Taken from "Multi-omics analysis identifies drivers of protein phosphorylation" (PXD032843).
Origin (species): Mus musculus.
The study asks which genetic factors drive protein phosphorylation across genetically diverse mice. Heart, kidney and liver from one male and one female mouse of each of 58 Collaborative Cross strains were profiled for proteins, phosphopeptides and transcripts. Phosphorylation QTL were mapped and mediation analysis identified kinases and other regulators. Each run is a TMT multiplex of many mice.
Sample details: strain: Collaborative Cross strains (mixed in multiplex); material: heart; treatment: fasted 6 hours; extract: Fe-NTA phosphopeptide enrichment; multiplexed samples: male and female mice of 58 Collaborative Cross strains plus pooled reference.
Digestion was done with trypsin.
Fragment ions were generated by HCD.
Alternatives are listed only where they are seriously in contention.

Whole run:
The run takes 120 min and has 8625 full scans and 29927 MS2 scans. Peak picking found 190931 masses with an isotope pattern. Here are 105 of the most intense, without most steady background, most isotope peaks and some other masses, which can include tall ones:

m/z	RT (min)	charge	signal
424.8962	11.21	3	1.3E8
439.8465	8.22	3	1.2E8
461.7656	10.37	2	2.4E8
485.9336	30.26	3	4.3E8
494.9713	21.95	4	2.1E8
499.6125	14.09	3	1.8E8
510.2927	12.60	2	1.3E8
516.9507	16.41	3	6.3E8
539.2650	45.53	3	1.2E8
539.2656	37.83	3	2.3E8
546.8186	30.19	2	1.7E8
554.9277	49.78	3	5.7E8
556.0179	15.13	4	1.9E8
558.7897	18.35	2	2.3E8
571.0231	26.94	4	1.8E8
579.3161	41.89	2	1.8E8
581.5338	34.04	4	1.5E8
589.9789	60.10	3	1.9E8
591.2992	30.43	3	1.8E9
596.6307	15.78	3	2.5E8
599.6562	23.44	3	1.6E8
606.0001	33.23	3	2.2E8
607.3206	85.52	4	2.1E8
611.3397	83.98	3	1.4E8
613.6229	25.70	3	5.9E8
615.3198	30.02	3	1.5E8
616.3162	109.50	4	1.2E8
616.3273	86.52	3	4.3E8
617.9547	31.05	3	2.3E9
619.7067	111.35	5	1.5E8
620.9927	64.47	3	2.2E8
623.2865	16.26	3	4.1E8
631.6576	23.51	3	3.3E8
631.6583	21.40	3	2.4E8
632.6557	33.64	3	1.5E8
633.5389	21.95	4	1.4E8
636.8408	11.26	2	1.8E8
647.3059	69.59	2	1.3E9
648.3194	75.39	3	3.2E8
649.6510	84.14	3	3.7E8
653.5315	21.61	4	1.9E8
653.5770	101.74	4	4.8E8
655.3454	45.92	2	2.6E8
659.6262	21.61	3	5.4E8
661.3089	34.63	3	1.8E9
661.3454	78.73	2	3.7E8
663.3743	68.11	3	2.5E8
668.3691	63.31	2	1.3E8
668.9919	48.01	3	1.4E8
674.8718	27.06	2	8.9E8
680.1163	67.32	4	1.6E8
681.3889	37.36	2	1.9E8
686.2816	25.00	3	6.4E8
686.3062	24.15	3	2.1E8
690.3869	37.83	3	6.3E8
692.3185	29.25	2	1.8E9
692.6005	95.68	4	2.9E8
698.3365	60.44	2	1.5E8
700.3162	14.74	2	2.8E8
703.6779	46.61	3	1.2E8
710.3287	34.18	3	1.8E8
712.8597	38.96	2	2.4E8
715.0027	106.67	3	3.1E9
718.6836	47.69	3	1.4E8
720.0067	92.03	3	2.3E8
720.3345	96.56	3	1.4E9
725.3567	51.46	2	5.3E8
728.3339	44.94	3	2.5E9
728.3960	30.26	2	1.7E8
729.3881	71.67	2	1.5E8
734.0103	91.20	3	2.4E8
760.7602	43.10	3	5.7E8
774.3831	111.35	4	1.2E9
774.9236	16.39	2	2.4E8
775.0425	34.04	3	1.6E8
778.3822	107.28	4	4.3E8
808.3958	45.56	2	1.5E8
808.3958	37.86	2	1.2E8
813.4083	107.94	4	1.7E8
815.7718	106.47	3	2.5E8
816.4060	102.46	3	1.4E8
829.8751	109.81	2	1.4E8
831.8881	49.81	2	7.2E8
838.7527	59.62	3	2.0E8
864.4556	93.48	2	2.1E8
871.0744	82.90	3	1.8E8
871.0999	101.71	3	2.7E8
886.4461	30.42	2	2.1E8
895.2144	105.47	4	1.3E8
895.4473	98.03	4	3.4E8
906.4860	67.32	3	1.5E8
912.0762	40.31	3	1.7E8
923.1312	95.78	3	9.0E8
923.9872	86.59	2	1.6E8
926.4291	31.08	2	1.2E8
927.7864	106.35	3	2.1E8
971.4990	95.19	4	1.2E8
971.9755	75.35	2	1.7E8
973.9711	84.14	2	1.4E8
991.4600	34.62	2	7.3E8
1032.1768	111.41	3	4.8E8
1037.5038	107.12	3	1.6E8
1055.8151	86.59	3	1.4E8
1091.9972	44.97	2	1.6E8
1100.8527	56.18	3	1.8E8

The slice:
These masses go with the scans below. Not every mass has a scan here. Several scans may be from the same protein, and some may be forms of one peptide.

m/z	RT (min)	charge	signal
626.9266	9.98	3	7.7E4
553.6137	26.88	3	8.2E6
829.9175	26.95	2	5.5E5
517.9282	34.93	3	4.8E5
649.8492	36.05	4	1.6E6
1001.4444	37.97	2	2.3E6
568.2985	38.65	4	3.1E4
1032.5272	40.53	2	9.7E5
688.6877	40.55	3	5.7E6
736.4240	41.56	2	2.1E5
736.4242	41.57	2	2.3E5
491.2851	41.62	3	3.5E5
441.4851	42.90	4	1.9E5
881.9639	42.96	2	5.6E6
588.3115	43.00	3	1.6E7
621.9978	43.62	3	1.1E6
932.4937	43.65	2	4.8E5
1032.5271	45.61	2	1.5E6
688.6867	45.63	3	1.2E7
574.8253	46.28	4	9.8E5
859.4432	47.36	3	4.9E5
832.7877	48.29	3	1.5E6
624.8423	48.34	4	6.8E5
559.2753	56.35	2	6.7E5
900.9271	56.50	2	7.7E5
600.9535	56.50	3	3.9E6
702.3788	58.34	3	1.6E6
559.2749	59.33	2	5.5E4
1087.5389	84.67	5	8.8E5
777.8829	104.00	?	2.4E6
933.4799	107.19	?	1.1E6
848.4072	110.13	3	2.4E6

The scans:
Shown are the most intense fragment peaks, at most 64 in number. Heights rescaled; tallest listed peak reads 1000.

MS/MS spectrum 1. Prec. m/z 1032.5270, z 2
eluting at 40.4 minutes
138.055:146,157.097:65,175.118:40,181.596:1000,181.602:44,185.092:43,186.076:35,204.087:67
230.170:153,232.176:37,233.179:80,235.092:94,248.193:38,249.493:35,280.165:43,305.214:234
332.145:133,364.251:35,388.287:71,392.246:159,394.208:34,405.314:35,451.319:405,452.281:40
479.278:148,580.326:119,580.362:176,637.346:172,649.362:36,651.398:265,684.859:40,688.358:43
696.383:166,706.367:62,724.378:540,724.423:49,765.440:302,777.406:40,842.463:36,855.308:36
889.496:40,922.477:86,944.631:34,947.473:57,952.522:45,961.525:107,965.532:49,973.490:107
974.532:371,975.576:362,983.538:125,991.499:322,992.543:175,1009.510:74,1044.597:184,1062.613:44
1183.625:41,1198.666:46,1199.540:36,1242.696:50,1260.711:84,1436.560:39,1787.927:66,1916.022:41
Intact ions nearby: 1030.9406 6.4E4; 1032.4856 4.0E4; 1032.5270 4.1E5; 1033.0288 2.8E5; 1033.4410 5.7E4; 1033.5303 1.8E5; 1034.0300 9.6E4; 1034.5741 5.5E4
Shortlist: {"(+304.21)-SSTGSPTS(+79.97)PINAEK(+304.21)": "98%"}
Peak labels: 451.319: y1, 580.362: y2, 651.398: y3, 765.440: y4, 975.576: y6, 392.246: b1, 479.278: b2, 580.326: b3, 637.346: b4, 724.378: b5, 922.477: b7, 1044.597: y7-H3PO4, 1242.696: y9-H3PO4, 706.367: b5-H2O, 991.499: b8-H3PO4, 364.251: a1, 696.383: a5, 983.538: p-H3PO4²⁺, 157.097: int SP-CO, 185.092: int SP, 305.214: intact tag

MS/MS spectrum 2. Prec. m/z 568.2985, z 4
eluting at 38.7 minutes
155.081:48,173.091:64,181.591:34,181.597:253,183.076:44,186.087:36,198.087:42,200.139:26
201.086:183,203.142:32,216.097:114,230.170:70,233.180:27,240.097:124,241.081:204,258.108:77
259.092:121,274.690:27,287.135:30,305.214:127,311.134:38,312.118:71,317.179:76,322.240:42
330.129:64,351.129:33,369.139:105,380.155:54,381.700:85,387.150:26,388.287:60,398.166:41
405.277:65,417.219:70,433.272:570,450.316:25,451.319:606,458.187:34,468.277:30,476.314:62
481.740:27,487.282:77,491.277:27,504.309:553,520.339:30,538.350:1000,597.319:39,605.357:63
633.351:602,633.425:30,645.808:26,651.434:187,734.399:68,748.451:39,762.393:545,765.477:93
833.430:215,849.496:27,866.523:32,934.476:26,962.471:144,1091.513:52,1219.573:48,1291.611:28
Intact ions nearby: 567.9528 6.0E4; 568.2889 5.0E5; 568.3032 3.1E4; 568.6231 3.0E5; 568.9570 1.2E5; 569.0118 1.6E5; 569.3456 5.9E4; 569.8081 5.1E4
Shortlist: {"(+304.21)-QAEEAEEQANTNLSK(+304.21)": "99%"}
Peak labels: 451.319: y1, 538.350: y2, 651.434: y3, 765.477: y4, 866.523: y5, 433.272: b1, 504.309: b2, 633.351: b3, 762.393: b4, 833.430: b5, 962.471: b6, 1091.513: b7, 1219.573: b8, 520.339: y2-H2O, 633.425: y3-H2O, 748.451: y4-NH3, 849.496: y5-NH3, 487.282: b2-NH3, 405.277: a1, 476.314: a2, 605.357: a3, 734.399: a4, 934.476: a6, 173.091: int AE-CO, 183.076: int AE-H2O, 186.087: int AN, 198.087: int NT-H2O, 201.086: int AE, 216.097: int NT, 240.097: int EQ-H2O, 241.081: int EE-H2O, 258.108: int EQ, 259.092: int EE, 287.135: int ANT, 312.118: int AEE-H2O, 330.129: int AEE, 369.139: int EEQ-H2O, 387.150: int EEQ, 458.187: int AEEQ, 305.214: intact tag

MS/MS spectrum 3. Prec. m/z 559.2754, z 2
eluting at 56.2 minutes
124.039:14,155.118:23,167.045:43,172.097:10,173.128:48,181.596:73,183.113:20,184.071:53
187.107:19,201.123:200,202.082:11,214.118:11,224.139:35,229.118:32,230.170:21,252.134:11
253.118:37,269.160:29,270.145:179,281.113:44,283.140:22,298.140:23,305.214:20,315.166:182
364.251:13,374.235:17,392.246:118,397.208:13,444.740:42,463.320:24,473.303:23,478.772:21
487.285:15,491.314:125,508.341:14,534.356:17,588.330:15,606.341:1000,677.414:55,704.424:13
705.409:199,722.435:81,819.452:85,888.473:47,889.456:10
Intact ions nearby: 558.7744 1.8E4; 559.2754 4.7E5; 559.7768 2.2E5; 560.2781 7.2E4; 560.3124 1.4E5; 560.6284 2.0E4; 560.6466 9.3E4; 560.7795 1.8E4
Shortlist: {"(+304.21)-SVDVNS(+79.97)L": "99%"}
Peak labels: 392.246: b1, 491.314: b2, 606.341: b3, 705.409: b4, 819.452: b5, 201.123: y2-H3PO4, 315.166: y3-H3PO4, 473.303: b2-H2O, 588.330: b3-H2O, 888.473: b6-H3PO4, 364.251: a1, 463.320: a2, 677.414: a4, 214.118: int VN, 305.214: intact tag

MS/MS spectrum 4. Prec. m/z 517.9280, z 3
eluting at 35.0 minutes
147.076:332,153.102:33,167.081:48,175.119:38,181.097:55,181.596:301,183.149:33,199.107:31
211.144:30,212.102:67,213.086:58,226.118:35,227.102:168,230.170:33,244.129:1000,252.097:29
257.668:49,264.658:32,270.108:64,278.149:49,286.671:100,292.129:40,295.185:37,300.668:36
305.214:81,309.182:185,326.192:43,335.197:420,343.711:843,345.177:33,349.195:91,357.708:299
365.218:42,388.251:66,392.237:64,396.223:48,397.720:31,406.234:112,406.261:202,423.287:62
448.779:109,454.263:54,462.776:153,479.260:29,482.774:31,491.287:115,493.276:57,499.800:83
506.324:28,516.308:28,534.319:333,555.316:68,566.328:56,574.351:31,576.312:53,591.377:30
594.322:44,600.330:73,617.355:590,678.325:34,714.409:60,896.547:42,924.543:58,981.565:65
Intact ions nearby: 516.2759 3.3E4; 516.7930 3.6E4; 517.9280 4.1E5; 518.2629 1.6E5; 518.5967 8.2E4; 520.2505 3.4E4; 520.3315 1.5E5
Shortlist: {"(+304.21)-TQT(+79.97)PPLGQTPQ": "99%"}
Peak labels: 147.076: y1, 244.129: y2, 345.177: y3, 406.261: b1, 534.319: b2, 226.118: y2-H2O, 227.102: y2-NH3, 516.308: b2-H2O, 617.355: b3-H3PO4, 714.409: b4-H3PO4, 924.543: b6-H3PO4, 981.565: b7-H3PO4, 506.324: a2, 365.218: int PPLG, 396.223: int PLGQ, 493.276: int PPLGQ, 594.322: int PPLGQT, 305.214: intact tag

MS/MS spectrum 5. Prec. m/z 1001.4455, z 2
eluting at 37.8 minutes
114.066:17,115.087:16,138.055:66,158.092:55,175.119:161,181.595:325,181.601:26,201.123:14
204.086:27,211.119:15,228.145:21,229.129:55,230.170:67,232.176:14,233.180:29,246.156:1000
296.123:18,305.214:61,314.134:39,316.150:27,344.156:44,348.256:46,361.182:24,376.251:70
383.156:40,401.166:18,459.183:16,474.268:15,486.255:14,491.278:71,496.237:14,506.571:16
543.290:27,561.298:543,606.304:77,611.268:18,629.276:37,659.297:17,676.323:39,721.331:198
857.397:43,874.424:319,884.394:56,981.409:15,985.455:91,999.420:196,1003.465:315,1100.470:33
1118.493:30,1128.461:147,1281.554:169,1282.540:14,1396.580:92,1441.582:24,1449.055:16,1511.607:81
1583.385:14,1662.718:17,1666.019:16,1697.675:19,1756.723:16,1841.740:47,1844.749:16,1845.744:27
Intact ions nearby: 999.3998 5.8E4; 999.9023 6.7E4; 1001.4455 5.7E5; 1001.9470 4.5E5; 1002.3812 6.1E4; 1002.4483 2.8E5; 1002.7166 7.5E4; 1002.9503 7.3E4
Shortlist: not identified

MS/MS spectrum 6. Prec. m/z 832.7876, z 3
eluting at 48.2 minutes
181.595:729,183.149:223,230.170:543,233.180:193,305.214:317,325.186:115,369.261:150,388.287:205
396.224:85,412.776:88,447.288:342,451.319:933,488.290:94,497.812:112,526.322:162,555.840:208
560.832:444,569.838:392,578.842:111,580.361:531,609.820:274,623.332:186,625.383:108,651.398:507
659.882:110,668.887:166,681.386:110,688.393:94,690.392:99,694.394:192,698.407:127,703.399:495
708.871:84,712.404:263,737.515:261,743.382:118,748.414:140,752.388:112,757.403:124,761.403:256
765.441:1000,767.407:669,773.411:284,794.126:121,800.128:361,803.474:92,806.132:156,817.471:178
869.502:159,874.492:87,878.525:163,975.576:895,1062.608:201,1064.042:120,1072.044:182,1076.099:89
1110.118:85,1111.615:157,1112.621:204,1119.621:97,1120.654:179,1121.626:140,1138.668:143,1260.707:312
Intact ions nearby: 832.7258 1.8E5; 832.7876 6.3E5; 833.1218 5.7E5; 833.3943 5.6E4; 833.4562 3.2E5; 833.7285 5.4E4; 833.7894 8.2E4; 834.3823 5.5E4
Against scan 1, this peptide measures about 432.30 Da heavier. Shared peaks include that scan's y1, y2, y3, y4 and y6.
Shortlist: {"(+304.21)-K(+304.21)SS(+79.97)TGSPTSPINAEK(+304.21)": "90%"}
Peak labels: 451.319: y1, 580.361: y2, 651.398: y3, 765.441: y4, 878.525: y5, 975.576: y6, 488.290: y6²⁺, 1062.608: y7, 1260.707: y9, 737.515: b1, 369.261: b1²⁺, 412.776: b2²⁺, 748.414: y4-NH3, 447.288: b3-H3PO4²⁺, 497.812: b4-H3PO4²⁺, 526.322: b5-H3PO4²⁺, 1138.668: b6-H3PO4, 569.838: b6-H3PO4²⁺, 609.820: b6-H2O²⁺, 668.887: b8-H3PO4²⁺, 708.871: b8-H2O²⁺, 712.404: b9-H3PO4²⁺, 752.388: b9-H2O²⁺, 817.471: b11-H3PO4²⁺, 874.492: b12-H3PO4²⁺, 800.128: p-H3PO4³⁺, 325.186: int PIN, 396.224: int PINA, 305.214: intact tag

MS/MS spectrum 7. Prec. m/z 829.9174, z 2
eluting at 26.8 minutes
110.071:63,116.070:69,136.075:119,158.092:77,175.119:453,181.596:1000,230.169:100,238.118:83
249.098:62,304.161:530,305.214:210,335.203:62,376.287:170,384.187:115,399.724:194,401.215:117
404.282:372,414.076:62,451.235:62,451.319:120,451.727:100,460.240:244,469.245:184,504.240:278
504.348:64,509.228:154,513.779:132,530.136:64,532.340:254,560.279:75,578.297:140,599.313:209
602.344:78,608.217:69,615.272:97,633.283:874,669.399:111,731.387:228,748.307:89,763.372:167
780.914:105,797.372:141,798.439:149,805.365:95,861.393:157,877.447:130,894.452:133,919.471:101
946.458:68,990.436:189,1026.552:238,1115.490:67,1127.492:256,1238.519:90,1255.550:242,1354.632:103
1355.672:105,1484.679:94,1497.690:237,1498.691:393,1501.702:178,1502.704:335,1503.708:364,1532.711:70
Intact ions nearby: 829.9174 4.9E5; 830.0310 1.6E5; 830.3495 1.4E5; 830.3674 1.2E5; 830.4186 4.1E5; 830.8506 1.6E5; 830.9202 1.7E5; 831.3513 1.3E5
Shortlist: {"(+304.21)-VQHELDEAEER": "99%"}
Peak labels: 175.119: y1, 304.161: y2, 504.240: y4, 633.283: y5, 748.307: y6, 861.393: y7, 990.436: y8, 1127.492: y9, 1255.550: y10, 404.282: b1, 532.340: b2, 669.399: b3, 798.439: b4, 1026.552: b6, 513.779: b6²⁺, 578.297: b7²⁺, 1355.672: b9, 158.092: y1-NH3, 615.272: y5-H2O, 1238.519: y10-NH3, 376.287: a1, 504.348: a2, 110.071: imm H, 305.214: intact tag

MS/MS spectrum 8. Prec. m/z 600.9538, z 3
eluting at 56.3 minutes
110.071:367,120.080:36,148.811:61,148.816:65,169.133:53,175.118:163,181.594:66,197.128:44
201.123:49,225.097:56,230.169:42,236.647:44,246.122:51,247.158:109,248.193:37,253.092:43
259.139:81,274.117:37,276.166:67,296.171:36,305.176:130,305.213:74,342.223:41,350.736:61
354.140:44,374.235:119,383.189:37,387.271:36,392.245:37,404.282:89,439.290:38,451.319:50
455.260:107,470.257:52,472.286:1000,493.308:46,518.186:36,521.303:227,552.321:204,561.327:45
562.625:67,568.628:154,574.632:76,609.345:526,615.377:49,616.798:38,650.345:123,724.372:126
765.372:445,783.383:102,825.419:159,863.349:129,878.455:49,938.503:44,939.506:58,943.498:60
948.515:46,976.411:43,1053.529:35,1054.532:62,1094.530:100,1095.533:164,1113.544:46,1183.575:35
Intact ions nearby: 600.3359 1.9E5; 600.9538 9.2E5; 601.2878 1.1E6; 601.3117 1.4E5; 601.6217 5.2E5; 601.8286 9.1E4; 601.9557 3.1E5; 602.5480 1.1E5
Shortlist: {"(+304.21)-S(+79.97)FEDLTDHPVTR": "99%"}
Peak labels: 175.118: y1, 276.166: y2, 472.286: y4, 236.647: y4²⁺, 609.345: y5, 305.176: y5²⁺, 724.372: y6, 825.419: y7, 938.503: y8, 1053.529: y9, 863.349: b4, 259.139: y2-NH3, 455.260: y4-NH3, 296.171: y5-H2O²⁺, 521.303: b2-H3PO4, 650.345: b3-H3PO4, 765.372: b4-H3PO4, 878.455: b5-H3PO4, 1094.530: b7-H3PO4, 169.133: int PV-CO, 197.128: int PV, 201.123: int VT, 225.097: int DH-CO, 253.092: int DH, 354.140: int TDH, 110.071: imm H, 120.080: imm F, 305.213: intact tag

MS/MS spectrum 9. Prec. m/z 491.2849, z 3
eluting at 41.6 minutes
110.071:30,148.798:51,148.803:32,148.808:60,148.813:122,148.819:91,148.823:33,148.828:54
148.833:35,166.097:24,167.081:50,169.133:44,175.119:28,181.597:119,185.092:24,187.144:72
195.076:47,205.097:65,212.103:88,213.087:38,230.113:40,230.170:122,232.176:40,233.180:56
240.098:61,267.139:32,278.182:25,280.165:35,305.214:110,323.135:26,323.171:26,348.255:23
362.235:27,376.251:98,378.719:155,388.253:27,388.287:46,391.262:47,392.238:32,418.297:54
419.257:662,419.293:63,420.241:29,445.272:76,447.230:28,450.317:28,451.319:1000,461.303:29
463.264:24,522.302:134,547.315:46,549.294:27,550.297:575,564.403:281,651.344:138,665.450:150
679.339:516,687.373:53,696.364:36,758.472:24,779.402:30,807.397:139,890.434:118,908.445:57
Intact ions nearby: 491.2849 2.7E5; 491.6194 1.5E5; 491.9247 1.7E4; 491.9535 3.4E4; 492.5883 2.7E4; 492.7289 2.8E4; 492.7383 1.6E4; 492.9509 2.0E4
Shortlist: {"(+304.21)-NMEQTIK(+304.21)": "99%"}
Peak labels: 451.319: y1, 564.403: y2, 665.450: y3, 419.257: b1, 550.297: b2, 679.339: b3, 807.397: b4, 908.445: b5, 388.253: y4-H2O²⁺, 890.434: b5-H2O, 391.262: a1, 522.302: a2, 651.344: a3, 779.402: a4, 212.103: int QT-H2O, 230.113: int QT, 305.214: intact tag

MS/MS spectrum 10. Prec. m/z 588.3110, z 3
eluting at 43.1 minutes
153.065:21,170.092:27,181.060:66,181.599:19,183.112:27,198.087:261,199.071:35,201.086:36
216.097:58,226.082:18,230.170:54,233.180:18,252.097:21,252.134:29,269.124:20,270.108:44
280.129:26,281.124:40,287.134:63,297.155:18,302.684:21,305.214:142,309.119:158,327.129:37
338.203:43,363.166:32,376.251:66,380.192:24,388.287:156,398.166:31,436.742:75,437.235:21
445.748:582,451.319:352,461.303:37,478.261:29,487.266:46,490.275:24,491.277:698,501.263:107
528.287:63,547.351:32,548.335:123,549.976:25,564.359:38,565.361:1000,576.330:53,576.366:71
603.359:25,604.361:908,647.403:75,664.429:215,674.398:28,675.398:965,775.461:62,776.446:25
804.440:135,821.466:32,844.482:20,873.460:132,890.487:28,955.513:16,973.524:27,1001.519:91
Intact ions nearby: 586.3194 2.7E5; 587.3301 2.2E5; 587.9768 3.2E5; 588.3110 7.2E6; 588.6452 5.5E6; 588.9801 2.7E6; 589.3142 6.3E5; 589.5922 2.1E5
Shortlist: {"(+304.21)-ADIAES(+79.97)QVNK(+304.21)": "99%"}
Peak labels: 451.319: y1, 565.361: y2, 664.429: y3, 376.251: b1, 491.277: b2, 604.361: b3, 675.398: b4, 804.440: b5, 547.351: y2-H2O, 548.335: y2-NH3, 647.403: y3-NH3, 775.461: y4-NH3, 873.460: b6-H3PO4, 1001.519: b7-H3PO4, 576.366: a3, 776.446: a5, 201.086: int AE, 305.214: intact tag

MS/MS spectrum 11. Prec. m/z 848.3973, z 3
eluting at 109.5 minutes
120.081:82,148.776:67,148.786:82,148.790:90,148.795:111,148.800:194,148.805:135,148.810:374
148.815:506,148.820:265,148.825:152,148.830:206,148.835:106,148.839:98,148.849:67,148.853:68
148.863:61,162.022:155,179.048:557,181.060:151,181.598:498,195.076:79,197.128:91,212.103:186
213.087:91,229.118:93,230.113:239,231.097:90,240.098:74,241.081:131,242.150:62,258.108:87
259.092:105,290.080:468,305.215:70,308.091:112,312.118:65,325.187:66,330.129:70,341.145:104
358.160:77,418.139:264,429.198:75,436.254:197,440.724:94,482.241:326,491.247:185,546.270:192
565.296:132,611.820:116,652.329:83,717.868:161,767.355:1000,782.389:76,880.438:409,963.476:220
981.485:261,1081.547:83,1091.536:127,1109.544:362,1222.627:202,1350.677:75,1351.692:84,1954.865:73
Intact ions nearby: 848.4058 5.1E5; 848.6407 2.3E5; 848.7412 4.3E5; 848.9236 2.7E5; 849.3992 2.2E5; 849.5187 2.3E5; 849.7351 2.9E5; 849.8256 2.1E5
Shortlist: {"(+304.21)-MESDLTQLQTEVEEAVQEC(+57.02)": "99%"}
Peak labels: 179.048: y1, 308.091: y2, 436.254: b1, 565.296: b2, 652.329: b3, 767.355: b4, 880.438: b5, 981.485: b6, 1109.544: b7, 1222.627: b8, 1350.677: b9, 290.080: y2-H2O, 418.139: y3-H2O, 963.476: b6-H2O, 1091.536: b7-H2O, 1081.547: a7, 312.118: int EEA-H2O, 330.129: int EEA, 358.160: int EVE, 429.198: int VEEA, 305.215: intact tag, 1351.692: b9+i

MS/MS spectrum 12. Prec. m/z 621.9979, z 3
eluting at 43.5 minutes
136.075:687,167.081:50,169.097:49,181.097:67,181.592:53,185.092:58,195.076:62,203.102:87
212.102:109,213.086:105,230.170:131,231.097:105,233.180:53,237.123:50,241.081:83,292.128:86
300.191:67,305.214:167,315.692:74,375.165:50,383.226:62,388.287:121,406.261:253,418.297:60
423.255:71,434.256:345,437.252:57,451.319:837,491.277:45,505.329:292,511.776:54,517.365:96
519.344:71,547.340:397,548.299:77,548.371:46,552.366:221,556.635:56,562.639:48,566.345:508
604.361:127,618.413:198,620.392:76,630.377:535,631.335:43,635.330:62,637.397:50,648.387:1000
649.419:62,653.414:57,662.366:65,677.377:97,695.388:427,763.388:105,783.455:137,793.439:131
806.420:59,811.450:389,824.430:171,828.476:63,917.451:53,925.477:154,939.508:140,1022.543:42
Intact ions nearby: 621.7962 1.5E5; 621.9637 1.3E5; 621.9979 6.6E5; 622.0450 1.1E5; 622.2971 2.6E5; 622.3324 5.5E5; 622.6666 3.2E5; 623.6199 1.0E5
Shortlist: {"(+304.21)-ELTYQTEEDK(+304.21)": "99%"}
Peak labels: 451.319: y1, 566.345: y2, 695.388: y3, 824.430: y4, 925.477: y5, 434.256: b1, 547.340: b2, 648.387: b3, 811.450: b4, 939.508: b5, 677.377: y3-H2O, 806.420: y4-H2O, 630.377: b3-H2O, 793.439: b4-H2O, 1022.543: b6-H2O, 406.261: a1, 519.344: a2, 620.392: a3, 783.455: a4, 203.102: int TE-CO, 213.086: int TE-H2O, 231.097: int TE, 292.128: int YQ, 136.075: imm Y, 305.214: intact tag

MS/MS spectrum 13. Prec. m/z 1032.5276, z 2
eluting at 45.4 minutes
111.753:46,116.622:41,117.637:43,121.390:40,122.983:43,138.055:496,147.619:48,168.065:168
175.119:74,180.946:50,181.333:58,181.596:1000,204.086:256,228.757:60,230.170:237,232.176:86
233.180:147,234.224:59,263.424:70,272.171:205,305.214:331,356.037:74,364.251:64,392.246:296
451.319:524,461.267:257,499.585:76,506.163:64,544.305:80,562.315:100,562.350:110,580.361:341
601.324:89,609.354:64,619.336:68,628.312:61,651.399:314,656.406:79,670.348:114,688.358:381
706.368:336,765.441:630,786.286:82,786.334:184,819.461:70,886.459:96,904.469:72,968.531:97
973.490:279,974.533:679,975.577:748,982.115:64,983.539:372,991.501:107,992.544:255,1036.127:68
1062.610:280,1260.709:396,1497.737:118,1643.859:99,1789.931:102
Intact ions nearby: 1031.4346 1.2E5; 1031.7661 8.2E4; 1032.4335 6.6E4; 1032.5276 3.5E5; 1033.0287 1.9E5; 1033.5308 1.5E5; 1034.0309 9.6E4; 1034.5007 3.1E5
The same precursor as scan 1, but 5 min later. A modification may sit on another residue here, which would move the fragments between the two sites. Shared peaks include that scan's b1, y1, y2, y3, y4 and y6.
Shortlist: {"(+304.21)-SS(+79.97)TGSPTSPINAEK(+304.21)": "75%", "(+304.21)-SST(+79.97)GSPTSPINAEK(+304.21)": "20%", "(+304.21)-SSTGS(+79.97)PTSPINAEK(+304.21)": "5%"}
The fragments leave the site open.
Peak labels, taking the likeliest candidate: 451.319: y1, 580.361: y2, 651.399: y3, 765.441: y4, 975.577: y6, 1062.610: y7, 1260.709: y9, 392.246: b1, 562.350: y2-H2O, 461.267: b2-H3PO4, 562.315: b3-H3PO4, 619.336: b4-H3PO4, 706.368: b5-H3PO4, 786.334: b5-H2O, 904.469: b7-H3PO4, 991.501: b8-H3PO4, 364.251: a1, 983.539: p-H3PO4²⁺, 305.214: intact tag

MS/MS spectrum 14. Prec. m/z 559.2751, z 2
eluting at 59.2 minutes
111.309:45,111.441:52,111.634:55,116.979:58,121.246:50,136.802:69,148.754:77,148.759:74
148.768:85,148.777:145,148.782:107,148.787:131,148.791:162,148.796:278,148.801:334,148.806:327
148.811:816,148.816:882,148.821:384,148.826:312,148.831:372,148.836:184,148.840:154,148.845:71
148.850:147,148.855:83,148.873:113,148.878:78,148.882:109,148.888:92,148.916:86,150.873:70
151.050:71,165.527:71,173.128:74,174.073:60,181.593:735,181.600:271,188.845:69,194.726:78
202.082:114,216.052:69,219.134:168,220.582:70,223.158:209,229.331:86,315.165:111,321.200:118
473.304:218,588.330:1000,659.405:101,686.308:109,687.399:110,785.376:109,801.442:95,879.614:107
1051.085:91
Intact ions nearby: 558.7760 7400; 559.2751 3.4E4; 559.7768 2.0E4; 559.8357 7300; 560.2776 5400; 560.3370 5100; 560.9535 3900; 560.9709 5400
Shortlist: {"(+304.21)-S(+79.97)VDVNSL": "98%"}
Peak labels: 219.134: y2, 686.308: b3, 785.376: b4, 315.165: y3-H2O, 473.304: b2-H3PO4, 588.330: b3-H3PO4, 687.399: b4-H3PO4, 801.442: b5-H3PO4

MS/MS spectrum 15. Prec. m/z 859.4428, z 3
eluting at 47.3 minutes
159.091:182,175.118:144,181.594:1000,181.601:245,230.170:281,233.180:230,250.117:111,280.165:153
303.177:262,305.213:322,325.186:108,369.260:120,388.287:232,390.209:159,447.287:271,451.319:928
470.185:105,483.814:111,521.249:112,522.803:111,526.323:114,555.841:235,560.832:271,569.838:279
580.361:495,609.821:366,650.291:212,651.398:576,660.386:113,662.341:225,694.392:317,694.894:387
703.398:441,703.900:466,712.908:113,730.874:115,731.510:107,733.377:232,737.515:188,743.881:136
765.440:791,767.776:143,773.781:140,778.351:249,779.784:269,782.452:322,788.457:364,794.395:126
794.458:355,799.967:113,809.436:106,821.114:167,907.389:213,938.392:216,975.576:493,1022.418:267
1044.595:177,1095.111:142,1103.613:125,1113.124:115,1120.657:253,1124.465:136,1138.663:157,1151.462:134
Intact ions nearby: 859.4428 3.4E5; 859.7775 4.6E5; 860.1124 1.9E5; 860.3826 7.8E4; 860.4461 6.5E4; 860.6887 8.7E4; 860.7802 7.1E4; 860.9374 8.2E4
Relative to scan 6, the neutral mass is about 79.97 Da heavier. Recurring here: that scan's b1, b1²⁺, y1, y2, y3, y4 and y6.
Shortlist: {"(+304.21)-K(+304.21)SS(+79.97)TGSPTS(+79.97)PINAEK(+304.21)": "75%", "(+304.21)-K(+304.21)S(+79.97)STGSPTS(+79.97)PINAEK(+304.21)": "20%"}
The fragments leave the site open.
Peak labels, taking the likeliest candidate: 451.319: y1, 580.361: y2, 651.398: y3, 765.440: y4, 975.576: y6, 737.515: b1, 369.260: b1²⁺, 1044.595: y7-H3PO4, 522.803: y7-H3PO4²⁺, 447.287: b3-H3PO4²⁺, 526.323: b5-H3PO4²⁺, 1138.663: b6-H3PO4, 569.838: b6-H3PO4²⁺, 609.821: b6-H2O²⁺, 325.186: int PIN, 305.213: intact tag

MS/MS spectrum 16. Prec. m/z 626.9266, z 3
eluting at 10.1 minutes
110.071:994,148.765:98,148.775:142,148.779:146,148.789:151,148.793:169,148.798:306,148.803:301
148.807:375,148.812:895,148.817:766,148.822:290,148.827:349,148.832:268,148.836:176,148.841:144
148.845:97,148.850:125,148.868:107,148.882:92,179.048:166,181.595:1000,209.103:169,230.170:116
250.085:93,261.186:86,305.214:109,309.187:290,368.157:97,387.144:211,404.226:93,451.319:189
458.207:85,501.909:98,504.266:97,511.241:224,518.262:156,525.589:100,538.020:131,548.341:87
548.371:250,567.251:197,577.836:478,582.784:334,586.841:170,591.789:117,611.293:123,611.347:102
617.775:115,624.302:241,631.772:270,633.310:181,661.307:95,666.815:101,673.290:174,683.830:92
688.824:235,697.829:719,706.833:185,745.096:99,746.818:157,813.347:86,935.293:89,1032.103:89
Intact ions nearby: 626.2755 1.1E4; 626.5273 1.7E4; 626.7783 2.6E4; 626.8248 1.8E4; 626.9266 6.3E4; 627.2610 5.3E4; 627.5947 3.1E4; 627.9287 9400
Shortlist: {"(+304.21)-RSS(+79.97)MSAEETEHAC(+57.02)": "75%", "(+304.21)-RSSMS(+79.97)AEETEHAC(+57.02)": "20%", "(+304.21)-RS(+79.97)SMSAEETEHAC(+57.02)": "5%"}
The fragments leave the site open.
Peak labels, taking the likeliest candidate: 179.048: y1, 250.085: y2, 387.144: y3, 548.341: b2, 567.251: b7²⁺, 631.772: b8²⁺, 746.818: b10²⁺, 309.187: b3-H3PO4²⁺, 458.207: b5-H2O²⁺, 518.262: b7-H3PO4²⁺, 582.784: b8-H3PO4²⁺, 633.310: b9-H3PO4²⁺, 673.290: b9-H2O²⁺, 697.829: b10-H3PO4²⁺, 368.157: int TEH, 110.071: imm H, 305.214: intact tag

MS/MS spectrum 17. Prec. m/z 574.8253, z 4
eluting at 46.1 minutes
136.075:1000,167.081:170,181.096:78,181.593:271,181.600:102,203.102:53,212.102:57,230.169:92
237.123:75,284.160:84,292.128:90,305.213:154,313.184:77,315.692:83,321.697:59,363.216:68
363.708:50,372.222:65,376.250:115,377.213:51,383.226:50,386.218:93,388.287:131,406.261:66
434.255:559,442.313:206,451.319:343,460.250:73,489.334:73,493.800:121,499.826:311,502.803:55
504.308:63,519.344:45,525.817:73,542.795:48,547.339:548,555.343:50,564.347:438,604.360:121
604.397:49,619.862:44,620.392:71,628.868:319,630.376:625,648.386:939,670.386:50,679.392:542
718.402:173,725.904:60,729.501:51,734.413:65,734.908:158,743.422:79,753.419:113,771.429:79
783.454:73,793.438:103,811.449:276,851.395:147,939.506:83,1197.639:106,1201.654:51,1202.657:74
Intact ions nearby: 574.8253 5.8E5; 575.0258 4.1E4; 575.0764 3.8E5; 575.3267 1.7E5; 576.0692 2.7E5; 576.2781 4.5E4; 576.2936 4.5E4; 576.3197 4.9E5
Against scan 12, this peptide measures about 432.30 Da heavier. The peaks in common include scan 12's b1, b2, b3, b4, b5 and y1.
Shortlist: {"(+304.21)-ELTYQTEEDK(+304.21)K(+304.21)": "99%"}
Peak labels: 451.319: y1, 442.313: y2²⁺, 499.826: y3²⁺, 564.347: y4²⁺, 628.868: y5²⁺, 679.392: y6²⁺, 743.422: y7²⁺, 434.255: b1, 547.339: b2, 648.386: b3, 811.449: b4, 939.506: b5, 555.343: y4-H2O²⁺, 619.862: y5-H2O²⁺, 670.386: y6-H2O²⁺, 734.413: y7-H2O²⁺, 734.908: y7-NH3²⁺, 630.376: b3-H2O, 793.438: b4-H2O, 406.261: a1, 519.344: a2, 620.392: a3, 783.454: a4, 292.128: int YQ, 136.075: imm Y, 305.213: intact tag

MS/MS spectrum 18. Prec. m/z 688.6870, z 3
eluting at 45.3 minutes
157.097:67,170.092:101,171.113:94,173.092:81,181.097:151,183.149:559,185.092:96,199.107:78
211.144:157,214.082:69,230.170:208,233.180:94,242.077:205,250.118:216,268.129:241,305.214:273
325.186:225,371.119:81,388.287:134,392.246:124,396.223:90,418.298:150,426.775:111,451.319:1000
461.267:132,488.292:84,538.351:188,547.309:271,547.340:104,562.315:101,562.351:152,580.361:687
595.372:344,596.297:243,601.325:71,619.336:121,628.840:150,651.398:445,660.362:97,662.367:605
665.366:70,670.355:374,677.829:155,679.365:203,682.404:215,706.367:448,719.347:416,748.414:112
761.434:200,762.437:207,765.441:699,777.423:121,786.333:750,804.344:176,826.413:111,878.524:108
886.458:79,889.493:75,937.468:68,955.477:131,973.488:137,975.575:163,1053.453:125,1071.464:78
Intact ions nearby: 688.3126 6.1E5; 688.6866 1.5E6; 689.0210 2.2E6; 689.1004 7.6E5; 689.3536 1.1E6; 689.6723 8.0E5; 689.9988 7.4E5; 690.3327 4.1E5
The same neutral mass as scan 1, in a different charge state, but 5 min later. A modification may sit on another residue here, which would move the fragments between the two sites. Shared peaks include scan 1's b1, y1, y2, y3, y4 and y6.
Shortlist: {"(+304.21)-SS(+79.97)TGSPTSPINAEK(+304.21)": "70%", "(+304.21)-SST(+79.97)GSPTSPINAEK(+304.21)": "20%", "(+304.21)-SSTGS(+79.97)PTSPINAEK(+304.21)": "10%"}
The fragments leave the site open.
Peak labels, taking the likeliest candidate: 451.319: y1, 580.361: y2, 651.398: y3, 765.441: y4, 878.524: y5, 975.575: y6, 488.292: y6²⁺, 392.246: b1, 804.344: b5, 562.351: y2-H2O, 748.414: y4-NH3, 665.366: y10-H2O²⁺, 461.267: b2-H3PO4, 562.315: b3-H3PO4, 619.336: b4-H3PO4, 706.367: b5-H3PO4, 786.333: b5-H2O, 1071.464: b8-H2O, 157.097: int SP-CO, 171.113: int PT-CO, 181.097: int PT-H2O, 183.149: int PI-CO, 185.092: int SP, 199.107: int PT, 211.144: int PI, 325.186: int PIN, 396.223: int PINA, 305.214: intact tag

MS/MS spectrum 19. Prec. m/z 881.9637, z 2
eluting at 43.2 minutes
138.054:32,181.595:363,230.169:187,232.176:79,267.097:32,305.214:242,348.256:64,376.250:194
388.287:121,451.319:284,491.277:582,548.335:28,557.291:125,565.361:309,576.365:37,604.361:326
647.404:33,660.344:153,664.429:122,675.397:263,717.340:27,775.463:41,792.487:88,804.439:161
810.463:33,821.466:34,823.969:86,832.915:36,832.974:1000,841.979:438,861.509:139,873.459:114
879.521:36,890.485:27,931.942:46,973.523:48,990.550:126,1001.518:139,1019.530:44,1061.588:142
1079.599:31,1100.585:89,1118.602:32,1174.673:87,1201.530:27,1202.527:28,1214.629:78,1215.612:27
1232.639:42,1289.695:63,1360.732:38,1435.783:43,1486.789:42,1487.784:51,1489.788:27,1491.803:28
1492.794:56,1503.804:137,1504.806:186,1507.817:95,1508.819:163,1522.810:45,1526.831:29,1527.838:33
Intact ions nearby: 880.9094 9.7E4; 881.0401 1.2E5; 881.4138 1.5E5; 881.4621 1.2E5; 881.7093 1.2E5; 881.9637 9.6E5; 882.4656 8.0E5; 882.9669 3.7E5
Same neutral mass as scan 10, at another charge and at about the same time. The peaks in common include scan 10's b1, b2, b3, b4, b5, y1, y2 and y3.
Shortlist: {"(+304.21)-ADIAES(+79.97)QVNK(+304.21)": "99%"}
Peak labels: 451.319: y1, 565.361: y2, 664.429: y3, 792.487: y4, 376.250: b1, 491.277: b2, 604.361: b3, 675.397: b4, 804.439: b5, 548.335: y2-NH3, 647.404: y3-NH3, 775.463: y4-NH3, 861.509: y5-H3PO4, 990.550: y6-H3PO4, 1061.588: y7-H3PO4, 1174.673: y8-H3PO4, 1289.695: y9-H3PO4, 1001.518: b7-H3PO4, 1100.585: b8-H3PO4, 1214.629: b9-H3PO4, 348.256: a1, 576.365: a3, 832.974: p-H3PO4²⁺, 305.214: intact tag

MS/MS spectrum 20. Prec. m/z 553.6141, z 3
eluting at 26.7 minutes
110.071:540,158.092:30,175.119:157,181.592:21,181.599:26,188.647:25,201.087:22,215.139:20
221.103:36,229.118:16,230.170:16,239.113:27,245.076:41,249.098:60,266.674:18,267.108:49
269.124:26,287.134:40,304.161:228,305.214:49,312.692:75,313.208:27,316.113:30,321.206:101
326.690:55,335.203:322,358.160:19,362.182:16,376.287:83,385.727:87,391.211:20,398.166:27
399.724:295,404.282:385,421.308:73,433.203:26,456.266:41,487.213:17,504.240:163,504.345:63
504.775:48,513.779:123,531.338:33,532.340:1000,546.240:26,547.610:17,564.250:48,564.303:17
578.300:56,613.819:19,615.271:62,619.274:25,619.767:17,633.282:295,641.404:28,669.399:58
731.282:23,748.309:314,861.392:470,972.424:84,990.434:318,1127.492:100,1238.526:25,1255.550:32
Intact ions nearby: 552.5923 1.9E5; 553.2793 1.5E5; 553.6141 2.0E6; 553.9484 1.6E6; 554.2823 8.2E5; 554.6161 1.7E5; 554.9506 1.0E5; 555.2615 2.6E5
Same neutral mass as scan 7, in a different charge state and at about the same time. Recurring here: that scan's y2, y4, y5, y6, y7, y8, y9 and y10.
Shortlist: {"(+304.21)-VQHELDEAEER": "99%"}
Peak labels: 175.119: y1, 304.161: y2, 433.203: y3, 504.240: y4, 633.282: y5, 748.309: y6, 861.392: y7, 990.434: y8, 1127.492: y9, 564.250: y9²⁺, 1255.550: y10, 404.282: b1, 532.340: b2, 669.399: b3, 335.203: b3²⁺, 399.724: b4²⁺, 456.266: b5²⁺, 513.779: b6²⁺, 578.300: b7²⁺, 613.819: b8²⁺, 158.092: y1-NH3, 287.134: y2-NH3, 487.213: y4-NH3, 615.271: y5-H2O, 731.282: y6-NH3, 972.424: y8-H2O, 1238.526: y10-NH3, 619.274: y10-H2O²⁺, 619.767: y10-NH3²⁺, 326.690: b3-NH3²⁺, 391.211: b4-NH3²⁺, 504.775: b6-H2O²⁺, 376.287: a1, 504.345: a2, 641.404: a3, 547.610: p-H2O³⁺, 201.087: int EA, 229.118: int LD, 239.113: int HE-CO, 245.076: int DE, 249.098: int HE-H2O, 267.108: int HE, 316.113: int DEA, 358.160: int ELD, 110.071: imm H, 305.214: intact tag

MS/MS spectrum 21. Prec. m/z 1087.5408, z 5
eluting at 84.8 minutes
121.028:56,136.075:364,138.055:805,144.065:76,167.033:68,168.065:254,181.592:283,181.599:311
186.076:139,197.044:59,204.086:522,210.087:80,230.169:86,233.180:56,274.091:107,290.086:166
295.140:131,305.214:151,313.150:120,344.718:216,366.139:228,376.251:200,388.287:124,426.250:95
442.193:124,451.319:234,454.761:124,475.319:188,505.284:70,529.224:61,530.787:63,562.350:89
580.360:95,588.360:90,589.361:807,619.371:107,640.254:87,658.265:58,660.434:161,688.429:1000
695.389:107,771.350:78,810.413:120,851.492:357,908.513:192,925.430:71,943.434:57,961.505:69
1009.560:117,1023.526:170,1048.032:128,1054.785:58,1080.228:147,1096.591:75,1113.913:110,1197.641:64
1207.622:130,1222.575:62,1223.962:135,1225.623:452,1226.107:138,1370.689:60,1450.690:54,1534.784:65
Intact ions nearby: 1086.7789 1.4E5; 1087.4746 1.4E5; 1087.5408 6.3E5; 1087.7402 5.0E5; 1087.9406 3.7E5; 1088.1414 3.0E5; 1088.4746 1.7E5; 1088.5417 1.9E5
Shortlist: {"(+304.21)-AVNVYGTSEPSQESELTAVGEK(+304.21)PEEPK(+304.21)DEVEVS(+79.97)DDDEK(+304.21) at M+1": "90%"}
Peak labels: 451.319: y1, 580.360: y2, 695.389: y3, 810.413: y4, 376.251: b1, 475.319: b2, 589.361: b3, 688.429: b4, 851.492: b5, 908.513: b6, 1009.560: b7, 1096.591: b8, 1225.623: b9, 562.350: y2-H2O, 1222.575: y8-H3PO4, 1450.690: y10-H3PO4, 1048.032: y13-H3PO4²⁺, 1534.784: y19-H3PO4²⁺, 1207.622: b9-H2O, 660.434: a4, 1197.641: a9, 295.140: int PSQ-H2O, 313.150: int PSQ, 442.193: int EPSQ, 529.224: int PSQES, 619.371: int GEK(+304.21), 658.265: int PSQESE, 136.075: imm Y, 305.214: intact tag

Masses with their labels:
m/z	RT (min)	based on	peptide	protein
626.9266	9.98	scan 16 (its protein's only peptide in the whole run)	(+304.21)-RSS(+79.97)MSAEETEHAC(+57.02) (site uncertain)	Mitf (rests on one peptide)
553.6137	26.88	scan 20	(+304.21)-VQHELDEAEER	Myh6 (or a close relative)
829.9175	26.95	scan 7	(+304.21)-VQHELDEAEER	Myh6 (or a close relative)
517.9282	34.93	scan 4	(+304.21)-TQT(+79.97)PPLGQTPQ	Eif4g2
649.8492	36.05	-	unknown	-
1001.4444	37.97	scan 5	unknown	-
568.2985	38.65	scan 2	(+304.21)-QAEEAEEQANTNLSK(+304.21)	Myh6 (or a close relative)
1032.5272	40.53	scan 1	(+304.21)-SSTGSPTS(+79.97)PINAEK(+304.21)	Mylk
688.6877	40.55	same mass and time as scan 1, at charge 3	(+304.21)-SSTGSPTS(+79.97)PINAEK(+304.21)	Mylk
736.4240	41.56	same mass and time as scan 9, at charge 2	(+304.21)-NMEQTIK(+304.21)	Myh6 (or a close relative)
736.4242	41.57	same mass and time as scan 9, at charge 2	(+304.21)-NMEQTIK(+304.21)	Myh6 (or a close relative)
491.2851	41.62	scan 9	(+304.21)-NMEQTIK(+304.21)	Myh6 (or a close relative)
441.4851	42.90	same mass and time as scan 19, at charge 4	(+304.21)-ADIAES(+79.97)QVNK(+304.21)	Myh6 (or a close relative)
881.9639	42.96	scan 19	(+304.21)-ADIAES(+79.97)QVNK(+304.21)	Myh6 (or a close relative)
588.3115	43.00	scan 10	(+304.21)-ADIAES(+79.97)QVNK(+304.21)	Myh6 (or a close relative)
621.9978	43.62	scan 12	(+304.21)-ELTYQTEEDK(+304.21)	Myh6
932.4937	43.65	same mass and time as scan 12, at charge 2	(+304.21)-ELTYQTEEDK(+304.21)	Myh6
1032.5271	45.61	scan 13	(+304.21)-SS(+79.97)TGSPTSPINAEK(+304.21) (site uncertain)	Mylk
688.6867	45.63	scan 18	(+304.21)-SS(+79.97)TGSPTSPINAEK(+304.21) (site uncertain)	Mylk
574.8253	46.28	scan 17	(+304.21)-ELTYQTEEDK(+304.21)K(+304.21)	Myh6
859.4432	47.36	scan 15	(+304.21)-K(+304.21)SS(+79.97)TGSPTS(+79.97)PINAEK(+304.21) (site uncertain)	Mylk
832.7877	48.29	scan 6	(+304.21)-K(+304.21)SS(+79.97)TGSPTSPINAEK(+304.21)	Mylk
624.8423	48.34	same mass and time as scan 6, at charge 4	(+304.21)-K(+304.21)SS(+79.97)TGSPTSPINAEK(+304.21)	Mylk
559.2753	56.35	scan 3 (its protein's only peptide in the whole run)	(+304.21)-SVDVNS(+79.97)L	Lims2 (rests on one peptide)
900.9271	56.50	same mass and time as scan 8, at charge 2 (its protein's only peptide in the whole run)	(+304.21)-S(+79.97)FEDLTDHPVTR	Adam17 (rests on one peptide)
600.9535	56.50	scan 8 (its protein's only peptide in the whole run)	(+304.21)-S(+79.97)FEDLTDHPVTR	Adam17 (rests on one peptide)
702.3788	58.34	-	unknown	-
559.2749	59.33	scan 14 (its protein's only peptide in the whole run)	(+304.21)-S(+79.97)VDVNSL	Lims2 (rests on one peptide)
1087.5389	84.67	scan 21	(+304.21)-AVNVYGTSEPSQESELTAVGEK(+304.21)PEEPK(+304.21)DEVEVS(+79.97)DDDEK(+304.21) at M+1	Mylk
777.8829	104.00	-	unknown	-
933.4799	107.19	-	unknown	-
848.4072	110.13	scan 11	(+304.21)-MESDLTQLQTEVEEAVQEC(+57.02)	Myh6

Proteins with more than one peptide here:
- Scans 1, 6, 13, 15, 18 and 21: 3 peptides of Myosin light chain kinase, smooth muscle (Mylk, Q6PDN3). These scans cover residues 1428-1465 and 1793-1807 of its 1941 residues.
- Scans 2, 7, 9, 10, 11, 12, 17, 19 and 20: 7 peptides of Myosin-6 (Myh6, Q02566). These scans cover residues 1732-1750, 1787-1793, 1851-1861, 1883-1897 and 1901-1921 of its 1938 residues. 4 of the peptides could also come from a close relative.